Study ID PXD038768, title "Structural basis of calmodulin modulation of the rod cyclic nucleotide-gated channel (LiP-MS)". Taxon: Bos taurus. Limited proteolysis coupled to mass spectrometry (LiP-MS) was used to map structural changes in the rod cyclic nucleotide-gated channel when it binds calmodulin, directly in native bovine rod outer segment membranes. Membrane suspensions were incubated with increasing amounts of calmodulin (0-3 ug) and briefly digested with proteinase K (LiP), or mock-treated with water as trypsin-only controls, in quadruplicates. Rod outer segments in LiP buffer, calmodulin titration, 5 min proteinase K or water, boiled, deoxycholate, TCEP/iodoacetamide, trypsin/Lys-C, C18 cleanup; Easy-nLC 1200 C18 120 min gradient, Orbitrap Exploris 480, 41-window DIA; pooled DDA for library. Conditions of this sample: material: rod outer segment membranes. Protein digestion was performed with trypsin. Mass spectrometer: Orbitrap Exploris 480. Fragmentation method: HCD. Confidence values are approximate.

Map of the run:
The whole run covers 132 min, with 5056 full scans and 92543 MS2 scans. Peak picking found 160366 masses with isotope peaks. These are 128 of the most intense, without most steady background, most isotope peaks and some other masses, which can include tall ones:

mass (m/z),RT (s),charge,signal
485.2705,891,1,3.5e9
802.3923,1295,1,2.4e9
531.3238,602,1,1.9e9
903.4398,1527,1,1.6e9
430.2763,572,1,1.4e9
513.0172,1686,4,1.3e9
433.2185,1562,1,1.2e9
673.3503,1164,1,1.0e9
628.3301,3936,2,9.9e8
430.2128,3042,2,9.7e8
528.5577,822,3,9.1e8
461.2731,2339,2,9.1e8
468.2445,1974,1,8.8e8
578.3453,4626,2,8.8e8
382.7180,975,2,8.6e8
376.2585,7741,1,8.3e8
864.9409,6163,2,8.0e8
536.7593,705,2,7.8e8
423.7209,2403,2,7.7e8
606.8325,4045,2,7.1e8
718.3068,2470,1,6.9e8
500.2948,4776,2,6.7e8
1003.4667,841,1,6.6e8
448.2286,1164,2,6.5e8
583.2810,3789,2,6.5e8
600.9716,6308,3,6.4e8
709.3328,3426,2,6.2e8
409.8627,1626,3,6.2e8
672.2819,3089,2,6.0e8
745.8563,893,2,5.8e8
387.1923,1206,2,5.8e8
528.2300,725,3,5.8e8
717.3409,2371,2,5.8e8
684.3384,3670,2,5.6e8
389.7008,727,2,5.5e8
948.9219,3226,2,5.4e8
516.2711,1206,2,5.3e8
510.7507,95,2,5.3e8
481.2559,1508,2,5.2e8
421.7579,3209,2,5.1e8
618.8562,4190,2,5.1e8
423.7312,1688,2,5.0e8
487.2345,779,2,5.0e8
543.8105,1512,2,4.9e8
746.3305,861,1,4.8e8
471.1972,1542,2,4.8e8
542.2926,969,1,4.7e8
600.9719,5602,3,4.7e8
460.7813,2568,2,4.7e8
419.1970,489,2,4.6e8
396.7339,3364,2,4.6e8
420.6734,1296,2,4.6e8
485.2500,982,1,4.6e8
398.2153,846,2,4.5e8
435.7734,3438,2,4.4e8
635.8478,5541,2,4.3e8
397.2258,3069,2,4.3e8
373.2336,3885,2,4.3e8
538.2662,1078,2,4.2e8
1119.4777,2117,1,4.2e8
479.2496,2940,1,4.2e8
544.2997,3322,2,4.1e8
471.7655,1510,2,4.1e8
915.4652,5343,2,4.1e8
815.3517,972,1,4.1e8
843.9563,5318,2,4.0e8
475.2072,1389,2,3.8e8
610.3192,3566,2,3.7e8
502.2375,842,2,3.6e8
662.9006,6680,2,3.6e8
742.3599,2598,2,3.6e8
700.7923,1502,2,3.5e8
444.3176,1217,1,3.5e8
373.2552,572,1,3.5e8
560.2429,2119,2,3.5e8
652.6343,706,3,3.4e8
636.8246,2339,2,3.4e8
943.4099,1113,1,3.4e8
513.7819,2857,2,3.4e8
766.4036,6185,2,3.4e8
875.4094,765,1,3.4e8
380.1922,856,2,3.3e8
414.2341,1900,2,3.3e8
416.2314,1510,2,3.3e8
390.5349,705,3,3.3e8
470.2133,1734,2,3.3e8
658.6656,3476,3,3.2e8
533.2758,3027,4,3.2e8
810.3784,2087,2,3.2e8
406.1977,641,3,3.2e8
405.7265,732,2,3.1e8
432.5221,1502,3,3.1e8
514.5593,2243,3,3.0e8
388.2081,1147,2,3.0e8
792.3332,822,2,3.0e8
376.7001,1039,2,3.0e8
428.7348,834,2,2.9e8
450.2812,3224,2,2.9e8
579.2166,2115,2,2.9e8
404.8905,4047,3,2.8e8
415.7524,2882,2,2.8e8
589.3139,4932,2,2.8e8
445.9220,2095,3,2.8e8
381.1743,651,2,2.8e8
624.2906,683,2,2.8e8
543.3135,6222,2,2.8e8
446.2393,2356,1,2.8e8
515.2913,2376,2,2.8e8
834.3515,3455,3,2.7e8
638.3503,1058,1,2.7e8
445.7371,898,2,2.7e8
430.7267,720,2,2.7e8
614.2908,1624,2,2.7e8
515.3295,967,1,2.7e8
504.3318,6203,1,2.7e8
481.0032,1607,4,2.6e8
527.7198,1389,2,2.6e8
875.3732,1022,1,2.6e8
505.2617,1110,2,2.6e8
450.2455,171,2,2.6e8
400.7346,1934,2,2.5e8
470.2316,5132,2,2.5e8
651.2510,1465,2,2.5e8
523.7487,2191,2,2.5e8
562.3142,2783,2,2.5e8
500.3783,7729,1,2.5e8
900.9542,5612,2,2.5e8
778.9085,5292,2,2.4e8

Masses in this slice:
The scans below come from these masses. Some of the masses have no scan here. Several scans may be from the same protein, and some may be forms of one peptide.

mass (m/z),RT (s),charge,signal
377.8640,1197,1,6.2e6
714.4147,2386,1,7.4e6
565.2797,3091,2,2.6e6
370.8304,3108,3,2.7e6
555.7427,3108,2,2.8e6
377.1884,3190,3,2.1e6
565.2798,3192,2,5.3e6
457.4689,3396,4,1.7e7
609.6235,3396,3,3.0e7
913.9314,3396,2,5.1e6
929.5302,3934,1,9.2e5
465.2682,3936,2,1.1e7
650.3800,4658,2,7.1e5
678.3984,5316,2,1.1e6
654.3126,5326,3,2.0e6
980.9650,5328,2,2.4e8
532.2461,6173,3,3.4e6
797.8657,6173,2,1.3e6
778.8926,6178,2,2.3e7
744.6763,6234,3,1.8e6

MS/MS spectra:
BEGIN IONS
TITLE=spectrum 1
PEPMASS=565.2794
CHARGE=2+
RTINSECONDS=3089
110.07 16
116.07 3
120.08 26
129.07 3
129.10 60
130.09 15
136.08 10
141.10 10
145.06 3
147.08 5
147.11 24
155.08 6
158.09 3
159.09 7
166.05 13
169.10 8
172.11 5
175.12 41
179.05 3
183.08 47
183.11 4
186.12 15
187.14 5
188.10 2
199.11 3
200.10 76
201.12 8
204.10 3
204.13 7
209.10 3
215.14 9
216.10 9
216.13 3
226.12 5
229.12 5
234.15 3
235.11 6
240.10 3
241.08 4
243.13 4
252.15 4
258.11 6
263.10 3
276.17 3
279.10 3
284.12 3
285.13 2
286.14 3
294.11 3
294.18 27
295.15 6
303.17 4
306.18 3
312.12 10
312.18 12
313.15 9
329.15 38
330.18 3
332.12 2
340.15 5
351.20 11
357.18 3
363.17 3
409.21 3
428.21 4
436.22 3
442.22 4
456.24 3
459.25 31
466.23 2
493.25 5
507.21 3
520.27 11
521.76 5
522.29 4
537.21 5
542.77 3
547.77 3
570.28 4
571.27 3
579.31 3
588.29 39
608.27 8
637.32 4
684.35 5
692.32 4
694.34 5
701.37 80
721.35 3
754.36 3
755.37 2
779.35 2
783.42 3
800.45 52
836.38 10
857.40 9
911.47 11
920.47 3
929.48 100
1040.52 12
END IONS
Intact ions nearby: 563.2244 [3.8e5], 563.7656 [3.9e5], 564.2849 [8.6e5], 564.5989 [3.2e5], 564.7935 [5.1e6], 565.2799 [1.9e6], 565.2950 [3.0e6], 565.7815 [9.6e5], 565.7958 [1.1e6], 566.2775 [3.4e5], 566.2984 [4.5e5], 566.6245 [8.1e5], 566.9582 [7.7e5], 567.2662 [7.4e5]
Peak labels:
  129.10 y1-H2O
  294.18 y2
  120.08 imm(F)
  147.11 y1
  130.09 y1-NH3
  836.38 b7
  136.08 imm(Y)
  857.40 y6
  608.27 b5
  493.25 y7²⁺
  521.76 y8²⁺
  694.34 y5
  522.29 y4
  409.21 y3
  436.22 b4
  276.17 y2-H2O
  721.35 b6
  145.06 b2
Likeliest peptide: SGKYD[Carbamidomethyl]LDFK
Confidence: less likely
Other candidates: SGK[Carbamidomethyl]YDLDFK - less likely
Source protein: Alpha-enolase (ENO1, Q9XSJ4), if the peptide is right

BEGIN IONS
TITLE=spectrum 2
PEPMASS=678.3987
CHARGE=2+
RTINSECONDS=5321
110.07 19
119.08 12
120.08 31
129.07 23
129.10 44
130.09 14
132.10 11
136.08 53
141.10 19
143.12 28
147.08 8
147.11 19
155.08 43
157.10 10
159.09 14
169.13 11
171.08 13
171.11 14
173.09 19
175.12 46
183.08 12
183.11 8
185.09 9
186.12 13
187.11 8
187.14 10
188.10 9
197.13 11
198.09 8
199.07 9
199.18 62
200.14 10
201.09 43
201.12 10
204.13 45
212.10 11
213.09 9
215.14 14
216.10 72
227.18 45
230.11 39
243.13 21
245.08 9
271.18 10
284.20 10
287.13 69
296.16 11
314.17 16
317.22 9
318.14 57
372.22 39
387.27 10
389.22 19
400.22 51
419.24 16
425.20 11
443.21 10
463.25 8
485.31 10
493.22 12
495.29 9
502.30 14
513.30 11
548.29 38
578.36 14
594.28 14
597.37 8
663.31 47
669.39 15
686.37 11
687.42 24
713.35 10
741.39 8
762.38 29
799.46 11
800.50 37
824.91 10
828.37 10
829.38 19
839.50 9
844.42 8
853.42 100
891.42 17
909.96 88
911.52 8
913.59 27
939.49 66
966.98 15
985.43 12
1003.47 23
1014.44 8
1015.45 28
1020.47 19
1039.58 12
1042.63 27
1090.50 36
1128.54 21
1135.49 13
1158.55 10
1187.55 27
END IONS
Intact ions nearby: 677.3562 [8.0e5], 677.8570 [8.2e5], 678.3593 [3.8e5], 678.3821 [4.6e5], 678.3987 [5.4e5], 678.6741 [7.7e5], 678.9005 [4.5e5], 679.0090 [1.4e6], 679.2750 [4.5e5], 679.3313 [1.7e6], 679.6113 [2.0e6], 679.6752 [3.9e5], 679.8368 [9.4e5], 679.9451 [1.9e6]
Peak labels:
  204.13 y2
  129.10 y1-H2O
  201.09 b2
  800.50 y7
  913.59 y8
  1042.63 y9
  687.42 y6
  147.11 y1
  173.09 a2
  314.17 b3
  419.24 b7-NH3²⁺
  578.36 y10²⁺
  130.09 y1-NH3
  502.30 y5
  186.12 y2-H2O
  183.08 b2-H2O
  1039.58 b9
  296.16 b3-H2O
  513.30 y9-NH3²⁺
  425.20 b4-H2O
  443.21 b4
  317.22 y3
  187.11 y2-NH3
Likeliest peptide: EALELLK[Carbamidomethyl]NAIGK
Confidence: more likely than not
Source protein: Alpha-enolase (ENO1, Q9XSJ4), if the peptide is right

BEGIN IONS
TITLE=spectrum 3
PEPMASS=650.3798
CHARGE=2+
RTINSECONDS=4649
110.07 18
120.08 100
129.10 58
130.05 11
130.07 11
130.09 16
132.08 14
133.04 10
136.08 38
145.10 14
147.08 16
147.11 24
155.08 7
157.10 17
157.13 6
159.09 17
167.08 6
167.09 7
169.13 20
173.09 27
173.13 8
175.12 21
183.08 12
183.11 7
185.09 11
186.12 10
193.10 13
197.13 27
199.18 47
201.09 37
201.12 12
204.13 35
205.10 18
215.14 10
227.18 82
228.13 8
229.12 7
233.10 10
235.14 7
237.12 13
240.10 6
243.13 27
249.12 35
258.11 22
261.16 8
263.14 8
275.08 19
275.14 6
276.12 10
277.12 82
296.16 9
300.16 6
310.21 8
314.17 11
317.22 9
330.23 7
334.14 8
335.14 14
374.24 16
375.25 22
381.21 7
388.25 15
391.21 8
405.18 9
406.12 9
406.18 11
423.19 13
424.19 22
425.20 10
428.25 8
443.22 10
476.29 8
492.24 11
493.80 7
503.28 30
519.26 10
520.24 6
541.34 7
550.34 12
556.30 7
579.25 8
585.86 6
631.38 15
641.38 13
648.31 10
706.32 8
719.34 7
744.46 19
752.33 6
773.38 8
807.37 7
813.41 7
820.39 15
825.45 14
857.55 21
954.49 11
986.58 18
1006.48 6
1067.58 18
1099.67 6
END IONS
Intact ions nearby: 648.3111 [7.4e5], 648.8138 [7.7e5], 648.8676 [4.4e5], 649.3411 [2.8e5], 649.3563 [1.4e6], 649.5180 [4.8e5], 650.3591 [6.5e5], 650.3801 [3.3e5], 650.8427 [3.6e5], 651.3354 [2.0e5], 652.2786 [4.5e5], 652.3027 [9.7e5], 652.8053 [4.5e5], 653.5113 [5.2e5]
Peak labels:
  129.10 y1-H2O
  201.09 b2
  204.13 y2
  503.28 y5
  173.09 a2
  147.11 y1
  857.55 y8
  744.46 y7
  986.58 y9
  130.09 y1-NH3
  631.38 y6
  388.25 y4
  641.38 p-H2O²⁺
  550.34 y10²⁺
  183.08 b2-H2O
  314.17 b3
  443.22 b4
  425.20 b4-H2O
  186.12 y2-H2O
  296.16 b3-H2O
  317.22 y3
  428.25 int(LKN[Deamidated]A)
  493.80 y9²⁺
  556.30 b5
  541.34 y10-H2O²⁺
  1099.67 y10
  585.86 y11²⁺
  300.16 int(N[Deamidated]AI)
Likeliest peptide: EALELLKN[Deamidated]AIGK
Confidence: almost certain
Source protein: Alpha-enolase (ENO1, Q9XSJ4)

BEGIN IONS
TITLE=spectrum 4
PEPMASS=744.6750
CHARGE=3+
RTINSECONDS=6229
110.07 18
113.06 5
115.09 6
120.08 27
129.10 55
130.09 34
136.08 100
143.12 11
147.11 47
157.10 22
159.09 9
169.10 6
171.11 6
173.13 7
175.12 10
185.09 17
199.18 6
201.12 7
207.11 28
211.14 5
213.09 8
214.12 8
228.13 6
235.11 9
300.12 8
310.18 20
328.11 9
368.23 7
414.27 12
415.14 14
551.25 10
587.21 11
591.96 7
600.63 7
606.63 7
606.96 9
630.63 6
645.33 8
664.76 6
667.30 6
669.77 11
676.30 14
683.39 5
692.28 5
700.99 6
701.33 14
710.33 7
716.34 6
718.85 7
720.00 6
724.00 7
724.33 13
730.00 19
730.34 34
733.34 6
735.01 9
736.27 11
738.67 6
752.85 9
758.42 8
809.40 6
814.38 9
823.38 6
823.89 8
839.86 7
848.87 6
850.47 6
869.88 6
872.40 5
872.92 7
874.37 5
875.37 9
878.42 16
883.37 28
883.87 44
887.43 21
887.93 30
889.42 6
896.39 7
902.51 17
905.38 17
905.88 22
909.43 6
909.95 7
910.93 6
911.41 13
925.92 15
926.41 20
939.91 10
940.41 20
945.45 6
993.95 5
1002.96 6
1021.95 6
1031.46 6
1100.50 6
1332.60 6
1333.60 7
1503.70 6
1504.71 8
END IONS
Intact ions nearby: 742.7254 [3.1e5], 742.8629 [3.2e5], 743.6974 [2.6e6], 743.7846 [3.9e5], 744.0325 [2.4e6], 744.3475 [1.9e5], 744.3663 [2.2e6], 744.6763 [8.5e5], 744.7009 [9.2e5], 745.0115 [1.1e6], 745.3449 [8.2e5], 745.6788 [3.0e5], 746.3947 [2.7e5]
Peak labels:
  136.08 imm(Y)
  129.10 y1-H2O
  147.11 y1
  130.09 y1-NH3
  730.34 y12-H2O²⁺
  905.88 b16²⁺+i
  157.10 a2
  310.18 y2
  185.09 b2
  905.38 b16²⁺
  415.14 b4
  328.11 int(PDD)
  300.12 b3
  839.86 b15-NH3²⁺
  896.39 b16-H2O²⁺
  1031.46 b9
  909.43 y15²⁺
  850.47 y7
  1100.50 y9
  738.67 p-H2O³⁺
Likeliest peptide: SPDDPSRYITPDELANLYK with a calcium ion in place of two protons (+37.947 Da); the site is not settled
Confidence: highly likely
Source protein: Alpha-enolase (ENO1, Q9XSJ4)

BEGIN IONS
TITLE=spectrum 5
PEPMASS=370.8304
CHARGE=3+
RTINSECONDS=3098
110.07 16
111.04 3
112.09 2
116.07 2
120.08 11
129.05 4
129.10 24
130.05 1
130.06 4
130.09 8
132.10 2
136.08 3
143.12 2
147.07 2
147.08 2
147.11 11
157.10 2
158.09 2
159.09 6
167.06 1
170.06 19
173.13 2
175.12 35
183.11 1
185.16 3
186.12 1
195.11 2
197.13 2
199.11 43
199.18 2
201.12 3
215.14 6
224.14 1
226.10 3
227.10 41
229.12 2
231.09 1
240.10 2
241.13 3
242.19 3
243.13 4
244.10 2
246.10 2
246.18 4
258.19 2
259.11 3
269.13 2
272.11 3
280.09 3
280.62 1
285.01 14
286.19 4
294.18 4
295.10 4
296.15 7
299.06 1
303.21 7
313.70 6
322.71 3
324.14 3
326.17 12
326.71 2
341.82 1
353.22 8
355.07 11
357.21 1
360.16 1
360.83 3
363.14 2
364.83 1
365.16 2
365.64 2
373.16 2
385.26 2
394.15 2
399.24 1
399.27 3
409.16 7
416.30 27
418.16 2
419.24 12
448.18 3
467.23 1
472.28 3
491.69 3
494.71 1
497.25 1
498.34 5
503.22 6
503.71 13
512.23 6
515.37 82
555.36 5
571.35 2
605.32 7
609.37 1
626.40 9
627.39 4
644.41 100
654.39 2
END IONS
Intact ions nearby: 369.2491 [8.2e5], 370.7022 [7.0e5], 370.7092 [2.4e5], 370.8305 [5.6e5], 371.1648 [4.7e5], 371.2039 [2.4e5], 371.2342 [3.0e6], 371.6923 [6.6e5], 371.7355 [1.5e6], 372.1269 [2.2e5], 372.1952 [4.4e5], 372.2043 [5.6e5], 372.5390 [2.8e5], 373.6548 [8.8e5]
Peak labels: none
Likeliest peptide: no reliable match

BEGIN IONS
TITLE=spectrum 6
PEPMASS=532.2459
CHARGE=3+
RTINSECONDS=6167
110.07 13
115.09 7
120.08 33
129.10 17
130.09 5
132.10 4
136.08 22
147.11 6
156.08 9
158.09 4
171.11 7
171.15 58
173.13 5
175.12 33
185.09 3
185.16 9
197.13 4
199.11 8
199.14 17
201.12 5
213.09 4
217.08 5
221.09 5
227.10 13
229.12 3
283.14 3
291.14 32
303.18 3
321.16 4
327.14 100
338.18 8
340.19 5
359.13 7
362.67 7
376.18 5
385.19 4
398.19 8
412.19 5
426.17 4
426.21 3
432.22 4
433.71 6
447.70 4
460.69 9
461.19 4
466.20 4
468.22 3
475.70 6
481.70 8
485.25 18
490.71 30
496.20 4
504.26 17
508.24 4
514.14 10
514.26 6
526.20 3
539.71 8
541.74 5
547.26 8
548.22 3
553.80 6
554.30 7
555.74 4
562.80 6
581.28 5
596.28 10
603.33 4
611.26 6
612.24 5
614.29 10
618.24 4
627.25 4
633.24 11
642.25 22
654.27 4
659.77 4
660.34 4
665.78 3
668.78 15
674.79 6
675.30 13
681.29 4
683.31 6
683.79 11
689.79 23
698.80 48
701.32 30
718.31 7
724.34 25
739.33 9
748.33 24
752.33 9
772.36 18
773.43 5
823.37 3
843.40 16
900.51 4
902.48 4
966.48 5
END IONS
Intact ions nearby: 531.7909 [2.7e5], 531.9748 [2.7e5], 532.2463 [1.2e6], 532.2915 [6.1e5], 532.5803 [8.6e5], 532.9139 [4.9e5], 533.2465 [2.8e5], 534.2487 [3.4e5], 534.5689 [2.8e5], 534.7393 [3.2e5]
Peak labels:
  171.15 a2
  698.80 y12²⁺
  120.08 imm(F)
  175.12 y1
  701.32 y5
  724.34 a7
  748.33 y13²⁺
  689.79 y12-H2O²⁺
  642.25 y11²⁺
  136.08 imm(Y)
  485.25 y3
  772.36 y6
  199.14 b2
  843.40 y7
  633.24 y11-H2O²⁺
  614.29 y4
  596.28 y4-H2O
  739.33 y13-H2O²⁺
  752.33 b7
  338.18 y2
  539.71 y9-NH3²⁺
  171.11 int(IG)
  683.31 y5-H2O
  217.08 int(SE)
  321.16 y2-NH3
  158.09 y1-NH3
  466.20 y12³⁺
  548.22 y9²⁺
  823.37 b8
  468.22 y3-NH3
Likeliest peptide: VVIGMDVAASEFYR plus a calcium ion in place of two protons (+37.947 Da), site not determined
Confidence: highly likely
Source protein: Alpha-enolase (ENO1, Q9XSJ4) (or a close relative)

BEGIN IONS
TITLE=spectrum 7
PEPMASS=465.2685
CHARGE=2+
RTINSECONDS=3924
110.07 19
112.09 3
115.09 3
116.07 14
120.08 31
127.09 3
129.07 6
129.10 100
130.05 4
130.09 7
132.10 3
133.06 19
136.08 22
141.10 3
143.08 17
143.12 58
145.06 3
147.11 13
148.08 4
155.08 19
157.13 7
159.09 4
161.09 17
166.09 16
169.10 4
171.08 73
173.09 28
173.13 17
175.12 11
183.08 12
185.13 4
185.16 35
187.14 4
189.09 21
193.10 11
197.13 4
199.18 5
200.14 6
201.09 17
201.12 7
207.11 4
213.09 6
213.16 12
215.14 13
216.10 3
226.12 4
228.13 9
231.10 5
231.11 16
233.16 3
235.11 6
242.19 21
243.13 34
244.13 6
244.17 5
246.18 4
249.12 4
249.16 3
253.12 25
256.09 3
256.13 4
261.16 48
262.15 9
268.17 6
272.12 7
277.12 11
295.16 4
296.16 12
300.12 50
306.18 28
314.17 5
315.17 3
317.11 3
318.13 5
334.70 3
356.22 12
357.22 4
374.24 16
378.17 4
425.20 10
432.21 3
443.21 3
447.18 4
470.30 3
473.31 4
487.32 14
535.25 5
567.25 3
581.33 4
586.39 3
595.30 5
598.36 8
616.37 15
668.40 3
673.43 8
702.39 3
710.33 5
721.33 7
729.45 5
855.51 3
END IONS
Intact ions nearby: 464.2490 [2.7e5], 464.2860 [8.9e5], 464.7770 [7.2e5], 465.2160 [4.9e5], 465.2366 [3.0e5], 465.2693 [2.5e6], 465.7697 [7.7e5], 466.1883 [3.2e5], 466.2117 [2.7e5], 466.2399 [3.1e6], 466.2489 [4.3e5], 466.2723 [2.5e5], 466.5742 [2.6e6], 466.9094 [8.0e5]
Relative to scan 3, this peptide measures about 370.22 Da lighter. Shared peaks include scan 3's b2, b3 and b4. Shifted by that mass: that scan's y5 to 133.06 (y1 here), y6 to 261.16 (y2 here), y7 to 374.24 (y3 here), y8 to 487.32 (y4 here), y9 to 616.37 (y5 here).
Peak labels:
  261.16 y2
  173.09 a2
  133.06 y1
  201.09 b2
  374.24 y3
  616.37 y5
  487.32 y4
  356.22 int(LEL)
  296.16 b3-H2O
  183.08 b2-H2O
  425.20 b4-H2O
  598.36 y5-H2O
  244.13 y2-NH3
  729.45 y6
  244.17 y4²⁺
  314.17 b3
  357.22 y3-NH3
  443.21 b4
  470.30 y4-NH3
Likeliest peptide: EALELLKN
Confidence: almost certain
Source protein: Alpha-enolase (ENO1, Q9XSJ4)

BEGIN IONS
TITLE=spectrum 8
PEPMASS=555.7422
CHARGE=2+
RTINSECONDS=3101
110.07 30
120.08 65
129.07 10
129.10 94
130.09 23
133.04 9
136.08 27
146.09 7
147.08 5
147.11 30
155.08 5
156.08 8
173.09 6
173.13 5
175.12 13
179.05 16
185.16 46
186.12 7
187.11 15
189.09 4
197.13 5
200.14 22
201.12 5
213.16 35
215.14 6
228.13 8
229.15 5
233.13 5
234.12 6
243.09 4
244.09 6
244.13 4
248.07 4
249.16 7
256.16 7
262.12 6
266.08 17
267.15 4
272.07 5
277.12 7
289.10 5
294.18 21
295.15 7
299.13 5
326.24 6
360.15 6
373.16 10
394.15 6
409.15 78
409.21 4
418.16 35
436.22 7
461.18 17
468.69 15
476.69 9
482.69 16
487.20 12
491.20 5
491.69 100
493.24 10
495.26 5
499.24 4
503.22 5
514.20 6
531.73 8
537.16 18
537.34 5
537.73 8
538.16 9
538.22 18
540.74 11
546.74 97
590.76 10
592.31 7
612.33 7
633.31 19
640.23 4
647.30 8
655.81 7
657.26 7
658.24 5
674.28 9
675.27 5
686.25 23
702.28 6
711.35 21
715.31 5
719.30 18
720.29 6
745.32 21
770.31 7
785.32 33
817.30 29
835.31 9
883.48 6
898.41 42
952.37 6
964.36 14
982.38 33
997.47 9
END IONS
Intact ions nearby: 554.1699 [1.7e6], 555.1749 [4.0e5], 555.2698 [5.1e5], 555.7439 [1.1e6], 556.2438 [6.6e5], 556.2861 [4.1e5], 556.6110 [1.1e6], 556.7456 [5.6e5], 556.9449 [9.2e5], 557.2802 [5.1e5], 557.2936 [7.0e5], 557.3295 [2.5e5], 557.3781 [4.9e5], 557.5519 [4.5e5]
Peak labels:
  546.74 p-H2O²⁺
  129.10 y1-H2O
  409.15 b7²⁺
  120.08 imm(F)
  147.11 y1
  817.30 b7
  136.08 imm(Y)
  130.09 y1-NH3
  294.18 y2
  482.69 b8²⁺
  964.36 b8
  674.28 a6
  436.22 b4
  657.26 y5-H2O
  702.28 b6
  658.24 y5-NH3
  503.22 y8-H2O²⁺
  675.27 y5
  409.21 y3
Likeliest peptide: SGKYDLDFK with a calcium ion in place of two protons (+37.947 Da); the site is not settled
Confidence: highly likely
Source protein: Alpha-enolase (ENO1, Q9XSJ4)

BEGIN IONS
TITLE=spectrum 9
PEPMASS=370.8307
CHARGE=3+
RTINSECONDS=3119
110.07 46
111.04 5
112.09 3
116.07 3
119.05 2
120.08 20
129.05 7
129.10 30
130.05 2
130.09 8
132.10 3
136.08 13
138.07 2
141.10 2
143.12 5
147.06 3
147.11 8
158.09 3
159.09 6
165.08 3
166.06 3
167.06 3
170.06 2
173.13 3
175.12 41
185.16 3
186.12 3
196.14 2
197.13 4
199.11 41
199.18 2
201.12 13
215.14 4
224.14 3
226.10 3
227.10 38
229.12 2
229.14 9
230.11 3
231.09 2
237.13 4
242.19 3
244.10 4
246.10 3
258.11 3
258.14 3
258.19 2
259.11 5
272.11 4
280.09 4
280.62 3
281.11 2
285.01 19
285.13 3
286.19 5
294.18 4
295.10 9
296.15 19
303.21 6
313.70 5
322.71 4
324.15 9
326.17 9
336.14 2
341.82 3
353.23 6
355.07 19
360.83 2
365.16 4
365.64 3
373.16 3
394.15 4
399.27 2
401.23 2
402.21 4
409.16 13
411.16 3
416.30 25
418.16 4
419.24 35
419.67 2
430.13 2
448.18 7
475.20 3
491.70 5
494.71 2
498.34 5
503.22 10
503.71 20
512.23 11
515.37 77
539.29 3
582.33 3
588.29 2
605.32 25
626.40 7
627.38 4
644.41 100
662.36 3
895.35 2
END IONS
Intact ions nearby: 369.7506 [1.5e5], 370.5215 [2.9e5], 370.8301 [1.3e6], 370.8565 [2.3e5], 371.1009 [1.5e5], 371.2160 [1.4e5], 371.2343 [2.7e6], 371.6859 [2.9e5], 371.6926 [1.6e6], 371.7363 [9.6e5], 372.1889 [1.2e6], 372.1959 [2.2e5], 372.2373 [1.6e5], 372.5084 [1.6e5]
Peak labels:
  129.10 y1-H2O
  120.08 imm(F)
  503.71 y8-NH3²⁺
  409.16 b7²⁺
  136.08 imm(Y)
  512.23 y8²⁺
  503.22 y8-H2O²⁺
  295.10 b5²⁺
  130.09 y1-NH3
  147.11 y1
  294.18 y2
  365.16 p-NH3³⁺
  341.82 y8³⁺
  411.16 y6-NH3²⁺
  475.20 y7-NH3²⁺
  419.67 y6²⁺
Likeliest peptide: SGKYDLDFK + a calcium ion in place of two protons (+37.947 Da) (site open)
Confidence: less likely
Source protein: Alpha-enolase (ENO1, Q9XSJ4), if the peptide is right

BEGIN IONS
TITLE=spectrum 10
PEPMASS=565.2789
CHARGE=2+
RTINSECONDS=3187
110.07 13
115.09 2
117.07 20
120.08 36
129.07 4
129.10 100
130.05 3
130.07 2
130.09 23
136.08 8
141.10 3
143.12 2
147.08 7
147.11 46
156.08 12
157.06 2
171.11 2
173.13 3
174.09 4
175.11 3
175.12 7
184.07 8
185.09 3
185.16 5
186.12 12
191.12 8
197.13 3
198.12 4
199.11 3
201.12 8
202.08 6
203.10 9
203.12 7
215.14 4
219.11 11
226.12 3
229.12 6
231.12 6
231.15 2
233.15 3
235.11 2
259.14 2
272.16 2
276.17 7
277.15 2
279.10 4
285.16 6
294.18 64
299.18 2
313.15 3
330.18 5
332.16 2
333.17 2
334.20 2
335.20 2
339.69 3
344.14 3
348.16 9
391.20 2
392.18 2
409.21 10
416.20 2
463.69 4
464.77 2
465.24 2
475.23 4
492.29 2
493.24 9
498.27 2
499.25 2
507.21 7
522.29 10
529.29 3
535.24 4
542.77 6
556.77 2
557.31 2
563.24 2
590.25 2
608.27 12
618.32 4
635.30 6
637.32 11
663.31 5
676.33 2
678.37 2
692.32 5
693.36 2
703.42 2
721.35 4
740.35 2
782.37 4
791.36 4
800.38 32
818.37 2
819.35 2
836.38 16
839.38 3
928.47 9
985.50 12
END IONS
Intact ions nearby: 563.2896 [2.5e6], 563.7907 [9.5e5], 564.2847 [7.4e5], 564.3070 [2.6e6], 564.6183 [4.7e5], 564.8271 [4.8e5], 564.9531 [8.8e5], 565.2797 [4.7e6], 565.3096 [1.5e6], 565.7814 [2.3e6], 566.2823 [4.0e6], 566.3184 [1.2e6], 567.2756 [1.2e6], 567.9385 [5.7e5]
Compared with scan 8, the neutral mass is about 19.07 Da heavier. Recurring here: that scan's y1, y2 and y3. Shifted by that mass: scan 8's b6 to 721.35, b7 to 836.38.
Peak labels:
  129.10 y1-H2O
  294.18 y2
  147.11 y1
  120.08 imm(F)
  800.38 y6
  130.09 y1-NH3
  117.07 a1
  836.38 b7
  186.12 int(GK)
  608.27 b5
  985.50 y8
  637.32 y5
  522.29 y4
  409.21 y3
  928.47 y7
  493.24 b4
  136.08 imm(Y)
  184.07 b2-H2O
  201.12 int(DL-CO)
  507.21 int(YDLD)
  276.17 y2-H2O
  229.12 int(DL)
  202.08 b2
  330.18 b3
  782.37 y6-H2O
  721.35 b6
  279.10 int(YD)
  475.23 b4-H2O
  174.09 a2
  344.14 int(DLD)
  313.15 b3-NH3
  818.37 b7-H2O
  277.15 y2-NH3
  819.35 b7-NH3
  556.77 p-NH3²⁺
  391.20 y3-H2O
  392.18 y3-NH3
  590.25 b5-H2O
Likeliest peptide: [Carbamidomethyl]-SGKYDLDFK
Confidence: highly likely
Source protein: Alpha-enolase (ENO1, Q9XSJ4)

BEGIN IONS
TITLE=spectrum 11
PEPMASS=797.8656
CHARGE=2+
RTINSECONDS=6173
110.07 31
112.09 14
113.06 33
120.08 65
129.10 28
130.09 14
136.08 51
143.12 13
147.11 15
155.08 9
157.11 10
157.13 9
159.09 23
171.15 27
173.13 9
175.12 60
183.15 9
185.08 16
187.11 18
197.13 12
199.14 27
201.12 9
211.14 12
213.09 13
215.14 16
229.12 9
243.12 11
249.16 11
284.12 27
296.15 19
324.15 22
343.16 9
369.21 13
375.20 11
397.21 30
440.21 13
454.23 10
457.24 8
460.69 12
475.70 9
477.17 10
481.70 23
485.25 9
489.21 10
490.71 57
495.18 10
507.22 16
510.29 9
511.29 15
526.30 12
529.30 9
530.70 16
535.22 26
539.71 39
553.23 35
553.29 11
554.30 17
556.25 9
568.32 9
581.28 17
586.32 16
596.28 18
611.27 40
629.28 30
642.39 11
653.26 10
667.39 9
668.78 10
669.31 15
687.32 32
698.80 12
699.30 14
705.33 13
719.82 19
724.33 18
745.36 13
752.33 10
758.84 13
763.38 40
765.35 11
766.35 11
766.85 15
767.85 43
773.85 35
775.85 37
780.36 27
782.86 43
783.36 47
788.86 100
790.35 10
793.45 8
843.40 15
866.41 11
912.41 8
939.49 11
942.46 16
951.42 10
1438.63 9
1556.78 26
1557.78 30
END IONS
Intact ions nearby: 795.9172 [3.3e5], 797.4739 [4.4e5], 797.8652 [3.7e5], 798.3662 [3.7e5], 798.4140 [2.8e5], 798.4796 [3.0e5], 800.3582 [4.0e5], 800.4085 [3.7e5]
Peak labels:
  788.86 p-H2O²⁺
  120.08 imm(F)
  175.12 y1
  136.08 imm(Y)
  539.71 y9-NH3²⁺
  171.15 a2
  199.14 b2
  724.33 a7
  596.28 y4-H2O
  942.46 y8
  843.40 y7
  112.09 imm(R-NH3)
  699.30 y12²⁺+i
  698.80 y12²⁺
  653.26 b6
  752.33 b7
  157.11 y1-H2O
  485.25 y3
Likeliest peptide: VVIGMDVAASEFYR with a calcium ion in place of two protons (+37.947 Da); the site is not settled
Confidence: about even
Source protein: Alpha-enolase (ENO1, Q9XSJ4) (or a close relative), if the peptide is right

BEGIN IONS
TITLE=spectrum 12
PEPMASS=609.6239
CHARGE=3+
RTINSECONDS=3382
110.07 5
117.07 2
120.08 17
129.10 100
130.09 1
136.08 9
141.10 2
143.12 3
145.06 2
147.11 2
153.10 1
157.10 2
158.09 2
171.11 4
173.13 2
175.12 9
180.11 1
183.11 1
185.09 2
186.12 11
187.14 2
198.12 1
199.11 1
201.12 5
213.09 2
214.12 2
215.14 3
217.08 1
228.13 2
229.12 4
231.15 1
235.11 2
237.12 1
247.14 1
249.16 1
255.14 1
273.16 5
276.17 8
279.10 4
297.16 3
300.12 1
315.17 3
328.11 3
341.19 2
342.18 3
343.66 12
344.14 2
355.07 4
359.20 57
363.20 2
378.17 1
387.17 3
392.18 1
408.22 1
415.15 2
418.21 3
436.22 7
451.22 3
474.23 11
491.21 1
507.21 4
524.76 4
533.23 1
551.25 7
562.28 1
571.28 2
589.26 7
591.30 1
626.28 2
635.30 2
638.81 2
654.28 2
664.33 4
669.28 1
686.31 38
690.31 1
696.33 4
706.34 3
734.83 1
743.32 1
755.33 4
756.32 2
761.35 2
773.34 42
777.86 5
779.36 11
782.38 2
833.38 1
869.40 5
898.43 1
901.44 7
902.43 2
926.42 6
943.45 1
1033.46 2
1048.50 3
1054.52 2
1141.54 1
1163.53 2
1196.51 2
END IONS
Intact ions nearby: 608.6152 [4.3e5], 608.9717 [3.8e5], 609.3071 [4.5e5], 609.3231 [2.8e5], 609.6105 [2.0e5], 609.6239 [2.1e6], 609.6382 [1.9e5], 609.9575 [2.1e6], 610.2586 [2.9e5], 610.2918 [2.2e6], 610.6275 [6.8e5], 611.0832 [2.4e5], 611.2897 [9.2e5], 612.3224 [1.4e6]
Peak labels:
  359.20 y3
  773.34 y7
  686.31 y6
  120.08 imm(F)
  343.66 y6²⁺
  186.12 int(GK)
  779.36 b7
  474.23 y4
  175.12 y1
  136.08 imm(Y)
  276.17 int(FK)
  901.44 y8
  551.25 b5
  589.26 y5
  436.22 b4
  926.42 b8
  777.86 y13²⁺
  201.12 int(DL-CO)
  273.16 b3
  507.21 int(YDLD)
  664.33 b6
  279.10 int(YD)
  524.76 y9²⁺
  755.33 y7-H2O
  229.12 int(DL)
  696.33 y12²⁺
  1048.50 y9
  418.21 b4-H2O
  342.18 y3-NH3
  328.11 int(PDD)
  451.22 y8²⁺
  387.17 y7²⁺
  185.09 int(SP)
  344.14 int(DLD)
  145.06 b2
  571.28 b10²⁺
  157.10 int(SP-CO)
  415.15 int(SPDD)
  341.19 y3-H2O
  761.35 b7-H2O
  117.07 a2
  213.09 int(PD)
  756.32 y7-NH3
  1054.52 b9
  638.81 y11²⁺
  158.09 y1-NH3
  363.20 int(FKS)
  1163.53 y10
  898.43 a8
  562.28 b10-H2O²⁺
  734.83 b13²⁺
  255.14 b3-H2O
  378.17 y7-H2O²⁺
  669.28 y6-NH3
  300.12 int(SPD)
  533.23 b5-H2O
  392.18 int(YDL)
  491.21 int(DLDF)
  1141.54 b10
  408.22 a4
Likeliest peptide: SGKYDLDFKSPDDPSR
Confidence: almost certain
Source protein: Alpha-enolase (ENO1, Q9XSJ4)

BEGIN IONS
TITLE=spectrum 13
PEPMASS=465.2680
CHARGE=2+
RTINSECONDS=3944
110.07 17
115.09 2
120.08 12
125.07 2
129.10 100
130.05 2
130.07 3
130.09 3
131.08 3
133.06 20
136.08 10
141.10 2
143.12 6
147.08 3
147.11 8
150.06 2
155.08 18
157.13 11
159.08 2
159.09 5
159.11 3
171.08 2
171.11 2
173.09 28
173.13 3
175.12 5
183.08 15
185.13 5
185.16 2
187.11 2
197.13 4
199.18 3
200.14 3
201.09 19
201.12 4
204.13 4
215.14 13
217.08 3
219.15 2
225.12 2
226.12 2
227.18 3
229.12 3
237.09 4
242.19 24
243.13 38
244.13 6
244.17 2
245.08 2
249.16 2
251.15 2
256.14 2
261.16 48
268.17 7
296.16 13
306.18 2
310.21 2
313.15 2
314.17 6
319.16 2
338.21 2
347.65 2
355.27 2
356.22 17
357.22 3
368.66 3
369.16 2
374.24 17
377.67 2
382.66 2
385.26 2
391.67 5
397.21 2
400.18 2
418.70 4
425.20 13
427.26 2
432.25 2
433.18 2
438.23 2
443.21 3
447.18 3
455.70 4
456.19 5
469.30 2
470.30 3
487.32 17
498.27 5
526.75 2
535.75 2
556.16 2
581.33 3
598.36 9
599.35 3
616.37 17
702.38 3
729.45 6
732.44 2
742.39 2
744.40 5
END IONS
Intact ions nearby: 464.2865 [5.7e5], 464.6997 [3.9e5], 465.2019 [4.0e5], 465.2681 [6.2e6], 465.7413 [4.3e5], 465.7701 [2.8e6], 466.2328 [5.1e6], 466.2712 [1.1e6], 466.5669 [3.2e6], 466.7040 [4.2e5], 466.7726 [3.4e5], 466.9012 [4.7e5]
Same precursor as scan 7 and at about the same time. Recurring here: scan 7's b4, y1, y2, y3, y4, y4²⁺, y5 and y6.
Peak labels:
  261.16 y2
  173.09 a2
  133.06 y1
  201.09 b2
  616.37 y5
  487.32 y4
  356.22 int(LEL)
  374.24 y3
  183.08 b2-H2O
  296.16 b3-H2O
  425.20 b4-H2O
  598.36 y5-H2O
  729.45 y6
  314.17 b3
  244.13 y2-NH3
  599.35 y5-NH3
  357.22 y3-NH3
  470.30 y4-NH3
  443.21 b4
  355.27 int(LLK)
  427.26 int(ALEL)
  338.21 int(LEL-H2O)
  469.30 int(LELL)
  244.17 y4²⁺
Likeliest peptide: EALELLKN
Confidence: almost certain
Source protein: Alpha-enolase (ENO1, Q9XSJ4)

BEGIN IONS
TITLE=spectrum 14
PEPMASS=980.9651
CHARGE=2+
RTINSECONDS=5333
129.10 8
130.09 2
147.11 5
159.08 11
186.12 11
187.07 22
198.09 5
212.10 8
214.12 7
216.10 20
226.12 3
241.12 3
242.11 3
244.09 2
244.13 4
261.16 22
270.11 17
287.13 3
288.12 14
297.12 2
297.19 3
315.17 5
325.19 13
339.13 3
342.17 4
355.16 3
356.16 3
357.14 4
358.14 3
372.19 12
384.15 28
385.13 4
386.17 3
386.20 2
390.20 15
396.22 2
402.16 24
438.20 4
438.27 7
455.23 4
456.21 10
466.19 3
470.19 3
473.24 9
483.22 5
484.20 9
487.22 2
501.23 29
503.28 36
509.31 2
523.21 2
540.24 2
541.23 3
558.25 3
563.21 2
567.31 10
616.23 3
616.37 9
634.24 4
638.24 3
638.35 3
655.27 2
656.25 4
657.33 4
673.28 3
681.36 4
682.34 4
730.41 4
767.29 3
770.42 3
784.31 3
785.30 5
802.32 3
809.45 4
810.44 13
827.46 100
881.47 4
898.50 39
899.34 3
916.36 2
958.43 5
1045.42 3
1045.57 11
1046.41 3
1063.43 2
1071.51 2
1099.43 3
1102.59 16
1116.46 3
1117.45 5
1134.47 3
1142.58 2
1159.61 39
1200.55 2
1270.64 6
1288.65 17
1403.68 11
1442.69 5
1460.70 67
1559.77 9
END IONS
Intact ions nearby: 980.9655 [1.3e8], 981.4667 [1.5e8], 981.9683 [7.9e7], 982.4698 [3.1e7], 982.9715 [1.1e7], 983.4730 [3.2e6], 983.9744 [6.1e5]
Peak labels:
  827.46 y7
  1460.70 y14
  1159.61 y11
  898.50 y8
  503.28 y4
  501.23 b5
  384.15 b4-H2O
  402.16 b4
  187.07 b2
  261.16 y2
  216.10 int(TN)
  270.11 b3-H2O
  1288.65 y12
  1102.59 y10
  390.20 y3
  288.12 b3
  325.19 int(PNI)
  810.44 y7-NH3
  372.19 y3-H2O
  1403.68 y13
  1045.57 y9
  159.08 a2
  186.12 int(NV-CO)
  567.31 int(PNILE)
  616.37 y5
  1559.77 y15
  484.20 b5-NH3
  473.24 a5
  212.10 int(PN)
  129.10 y1-H2O
  214.12 int(NV)
  438.27 int(PNIL)
  1270.64 y12-H2O
  198.09 int(TN-H2O)
  315.17 int(TNV)
  483.22 b5-H2O
  785.30 b8-NH3
  1442.69 y14-H2O
  147.11 y1
  1117.45 b12-NH3
  809.45 y7-H2O
  730.41 y6
  881.47 y8-NH3
  681.36 int(PNILEN)
  244.13 y2-NH3
  656.25 b7-NH3
  1134.47 b12
  541.23 b6-NH3
  784.31 b8-H2O
  1046.41 b11-NH3
  1116.46 b12-H2O
  558.25 b6
  802.32 b8
  899.34 b10-NH3
  386.17 int(NVGD)
  1045.42 b11-H2O
  287.13 int(ATN)
  673.28 b7
  396.22 int(APNI)
  916.36 b10
  1063.43 b11
  1142.58 y11-NH3
  386.20 int(ATNV)
  655.27 b7-H2O
  540.24 b6-H2O
  130.09 y1-NH3
  244.09 int(EN)
Likeliest peptide: DATNVGDEGGFAPNILENK
Confidence: almost certain
Source protein: Alpha-enolase (ENO1, Q9XSJ4)

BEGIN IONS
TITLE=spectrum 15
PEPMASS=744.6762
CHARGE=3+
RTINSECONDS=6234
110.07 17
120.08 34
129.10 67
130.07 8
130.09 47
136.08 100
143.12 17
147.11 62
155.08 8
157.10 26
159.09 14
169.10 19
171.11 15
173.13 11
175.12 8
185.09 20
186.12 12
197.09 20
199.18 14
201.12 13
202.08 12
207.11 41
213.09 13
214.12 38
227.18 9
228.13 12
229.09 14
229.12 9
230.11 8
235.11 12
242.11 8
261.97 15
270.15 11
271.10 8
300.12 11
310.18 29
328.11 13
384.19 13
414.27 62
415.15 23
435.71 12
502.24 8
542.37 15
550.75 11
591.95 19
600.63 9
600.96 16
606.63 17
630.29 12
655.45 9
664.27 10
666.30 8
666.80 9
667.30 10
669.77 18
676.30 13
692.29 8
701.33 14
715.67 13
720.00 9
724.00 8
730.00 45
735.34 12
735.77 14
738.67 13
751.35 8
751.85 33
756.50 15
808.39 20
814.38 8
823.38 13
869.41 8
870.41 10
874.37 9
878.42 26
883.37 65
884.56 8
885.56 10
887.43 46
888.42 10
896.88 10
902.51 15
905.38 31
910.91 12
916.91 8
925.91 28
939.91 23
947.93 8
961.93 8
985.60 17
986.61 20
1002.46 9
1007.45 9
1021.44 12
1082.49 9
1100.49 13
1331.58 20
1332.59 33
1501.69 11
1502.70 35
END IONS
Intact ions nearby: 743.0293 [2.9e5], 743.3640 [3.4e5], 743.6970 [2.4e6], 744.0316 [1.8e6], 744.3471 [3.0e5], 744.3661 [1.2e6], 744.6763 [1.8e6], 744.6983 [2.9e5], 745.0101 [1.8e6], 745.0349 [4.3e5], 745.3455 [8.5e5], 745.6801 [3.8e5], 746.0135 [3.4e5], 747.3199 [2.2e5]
Peak labels:
  136.08 imm(Y)
  129.10 y1-H2O
  147.11 y1
  130.09 y1-NH3
  905.38 b16²⁺
  310.18 y2
  157.10 a2
  415.15 b4
  185.09 b2
  808.39 y13-H2O²⁺
  738.67 p-H2O³⁺
  1100.49 y9
  328.11 int(PDD)
  715.67 y18³⁺
  435.71 y7-H2O²⁺
  550.75 y9²⁺
  300.12 b3
  870.41 y7-H2O
  888.42 y7
  1082.49 y9-H2O
  961.93 b17²⁺
Likeliest peptide: SPDDPSRYITPDELANLYK + a calcium ion in place of two protons (+37.947 Da) (site open)
Confidence: about even
Source protein: Alpha-enolase (ENO1, Q9XSJ4), if the peptide is right

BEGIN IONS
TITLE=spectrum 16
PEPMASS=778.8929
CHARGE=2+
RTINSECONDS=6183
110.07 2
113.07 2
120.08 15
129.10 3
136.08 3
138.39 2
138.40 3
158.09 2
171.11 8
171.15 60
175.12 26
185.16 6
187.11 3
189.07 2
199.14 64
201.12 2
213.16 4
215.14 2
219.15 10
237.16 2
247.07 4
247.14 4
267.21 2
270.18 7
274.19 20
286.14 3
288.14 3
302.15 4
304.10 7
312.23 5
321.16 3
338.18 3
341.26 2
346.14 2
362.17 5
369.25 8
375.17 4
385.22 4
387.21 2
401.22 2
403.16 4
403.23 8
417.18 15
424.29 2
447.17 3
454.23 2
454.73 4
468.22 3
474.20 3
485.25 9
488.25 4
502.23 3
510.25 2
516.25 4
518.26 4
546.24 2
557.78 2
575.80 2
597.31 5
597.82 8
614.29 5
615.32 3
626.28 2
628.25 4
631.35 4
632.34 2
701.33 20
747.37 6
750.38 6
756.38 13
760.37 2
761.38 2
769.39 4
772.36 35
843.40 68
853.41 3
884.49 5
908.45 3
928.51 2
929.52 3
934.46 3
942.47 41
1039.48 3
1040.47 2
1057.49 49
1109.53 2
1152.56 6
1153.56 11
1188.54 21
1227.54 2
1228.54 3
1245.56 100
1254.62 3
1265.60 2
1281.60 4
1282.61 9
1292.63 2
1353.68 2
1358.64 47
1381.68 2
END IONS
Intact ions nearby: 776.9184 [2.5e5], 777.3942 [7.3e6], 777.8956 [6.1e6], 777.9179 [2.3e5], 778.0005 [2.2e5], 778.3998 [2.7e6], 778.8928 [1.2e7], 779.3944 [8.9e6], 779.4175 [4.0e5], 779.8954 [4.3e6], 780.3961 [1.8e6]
Against scan 6, the neutral mass is about 37.94 Da lighter. Recurring here: scan 6's b2, y1, y2, y3, y4, y5, y6 and y7.
Peak labels:
  1245.56 y11
  843.40 y7
  199.14 b2
  171.15 a2
  1057.49 y9
  1358.64 y12
  942.47 y8
  772.36 y6
  175.12 y1
  1188.54 y10
  701.33 y5
  120.08 imm(F)
  417.18 int(IGMD)
  485.25 y3
  171.11 int(IG)
  369.25 b4
  304.10 int(GMD)
  270.18 int(VIG)
  185.16 int(VI-CO)
  614.29 y4
  312.23 b3
  403.16 int(GMDV)
  247.07 int(MD)
  213.16 int(VI)
  302.15 int(IGM)
  615.32 b6
  286.14 int(DVA)
  338.18 y2
  136.08 imm(Y)
  1039.48 y9-H2O
  321.16 y2-NH3
  468.22 y3-NH3
  1228.54 y11-NH3
  1227.54 y11-H2O
  341.26 a4
  401.22 int(VIGM)
  158.09 y1-NH3
  189.07 int(GM)
  346.14 int(MDV)
  1040.47 y9-NH3
Likeliest peptide: VVIGMDVAASEFYR
Confidence: almost certain
Source protein: Alpha-enolase (ENO1, Q9XSJ4) (or a close relative)

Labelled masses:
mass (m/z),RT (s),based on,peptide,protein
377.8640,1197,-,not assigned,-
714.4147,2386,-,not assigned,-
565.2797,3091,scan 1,SGKYD[Carbamidomethyl]LDFK (only a guess),"ENO1, if the peptide is right"
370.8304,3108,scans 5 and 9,SGKYDLDFK with a calcium ion in place of two protons (+37.947 Da) (unlocalised) (only a guess),"ENO1, if the peptide is right"
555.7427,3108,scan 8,SGKYDLDFK + a calcium ion in place of two protons (+37.947 Da) (site open),ENO1
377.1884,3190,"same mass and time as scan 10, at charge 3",[Carbamidomethyl]-SGKYDLDFK,ENO1
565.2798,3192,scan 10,[Carbamidomethyl]-SGKYDLDFK,ENO1
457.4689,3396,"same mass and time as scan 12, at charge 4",SGKYDLDFKSPDDPSR,ENO1
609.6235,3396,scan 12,SGKYDLDFKSPDDPSR,ENO1
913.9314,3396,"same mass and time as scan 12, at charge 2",SGKYDLDFKSPDDPSR,ENO1
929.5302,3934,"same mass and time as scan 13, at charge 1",EALELLKN,ENO1
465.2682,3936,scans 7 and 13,EALELLKN,ENO1
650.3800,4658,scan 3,EALELLKN[Deamidated]AIGK,ENO1
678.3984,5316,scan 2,EALELLK[Carbamidomethyl]NAIGK (uncertain),"ENO1, if the peptide is right"
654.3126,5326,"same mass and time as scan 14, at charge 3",DATNVGDEGGFAPNILENK,ENO1
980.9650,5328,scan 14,DATNVGDEGGFAPNILENK,ENO1
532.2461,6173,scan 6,"VVIGMDVAASEFYR, carrying a calcium ion in place of two protons (+37.947 Da) at an undetermined site",ENO1 (or a close relative)
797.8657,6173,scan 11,VVIGMDVAASEFYR with a calcium ion in place of two protons (+37.947 Da) (unlocalised) (only a guess),"ENO1 (or a close relative), if the peptide is right"
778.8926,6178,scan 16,VVIGMDVAASEFYR,ENO1 (or a close relative)
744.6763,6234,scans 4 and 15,SPDDPSRYITPDELANLYK + a calcium ion in place of two protons (+37.947 Da) (site open),ENO1

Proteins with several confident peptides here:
- Scans 3, 4, 6, 7, 8, 10, 12, 13, 14 and 16: 7 peptides of Alpha-enolase (ENO1, Q9XSJ4). These scans cover residues 203-233 and 240-281 of its 434 residues. 1 of the peptides could also come from a close relative. Scans 1, 2, 9, 11 and 15 may belong here too.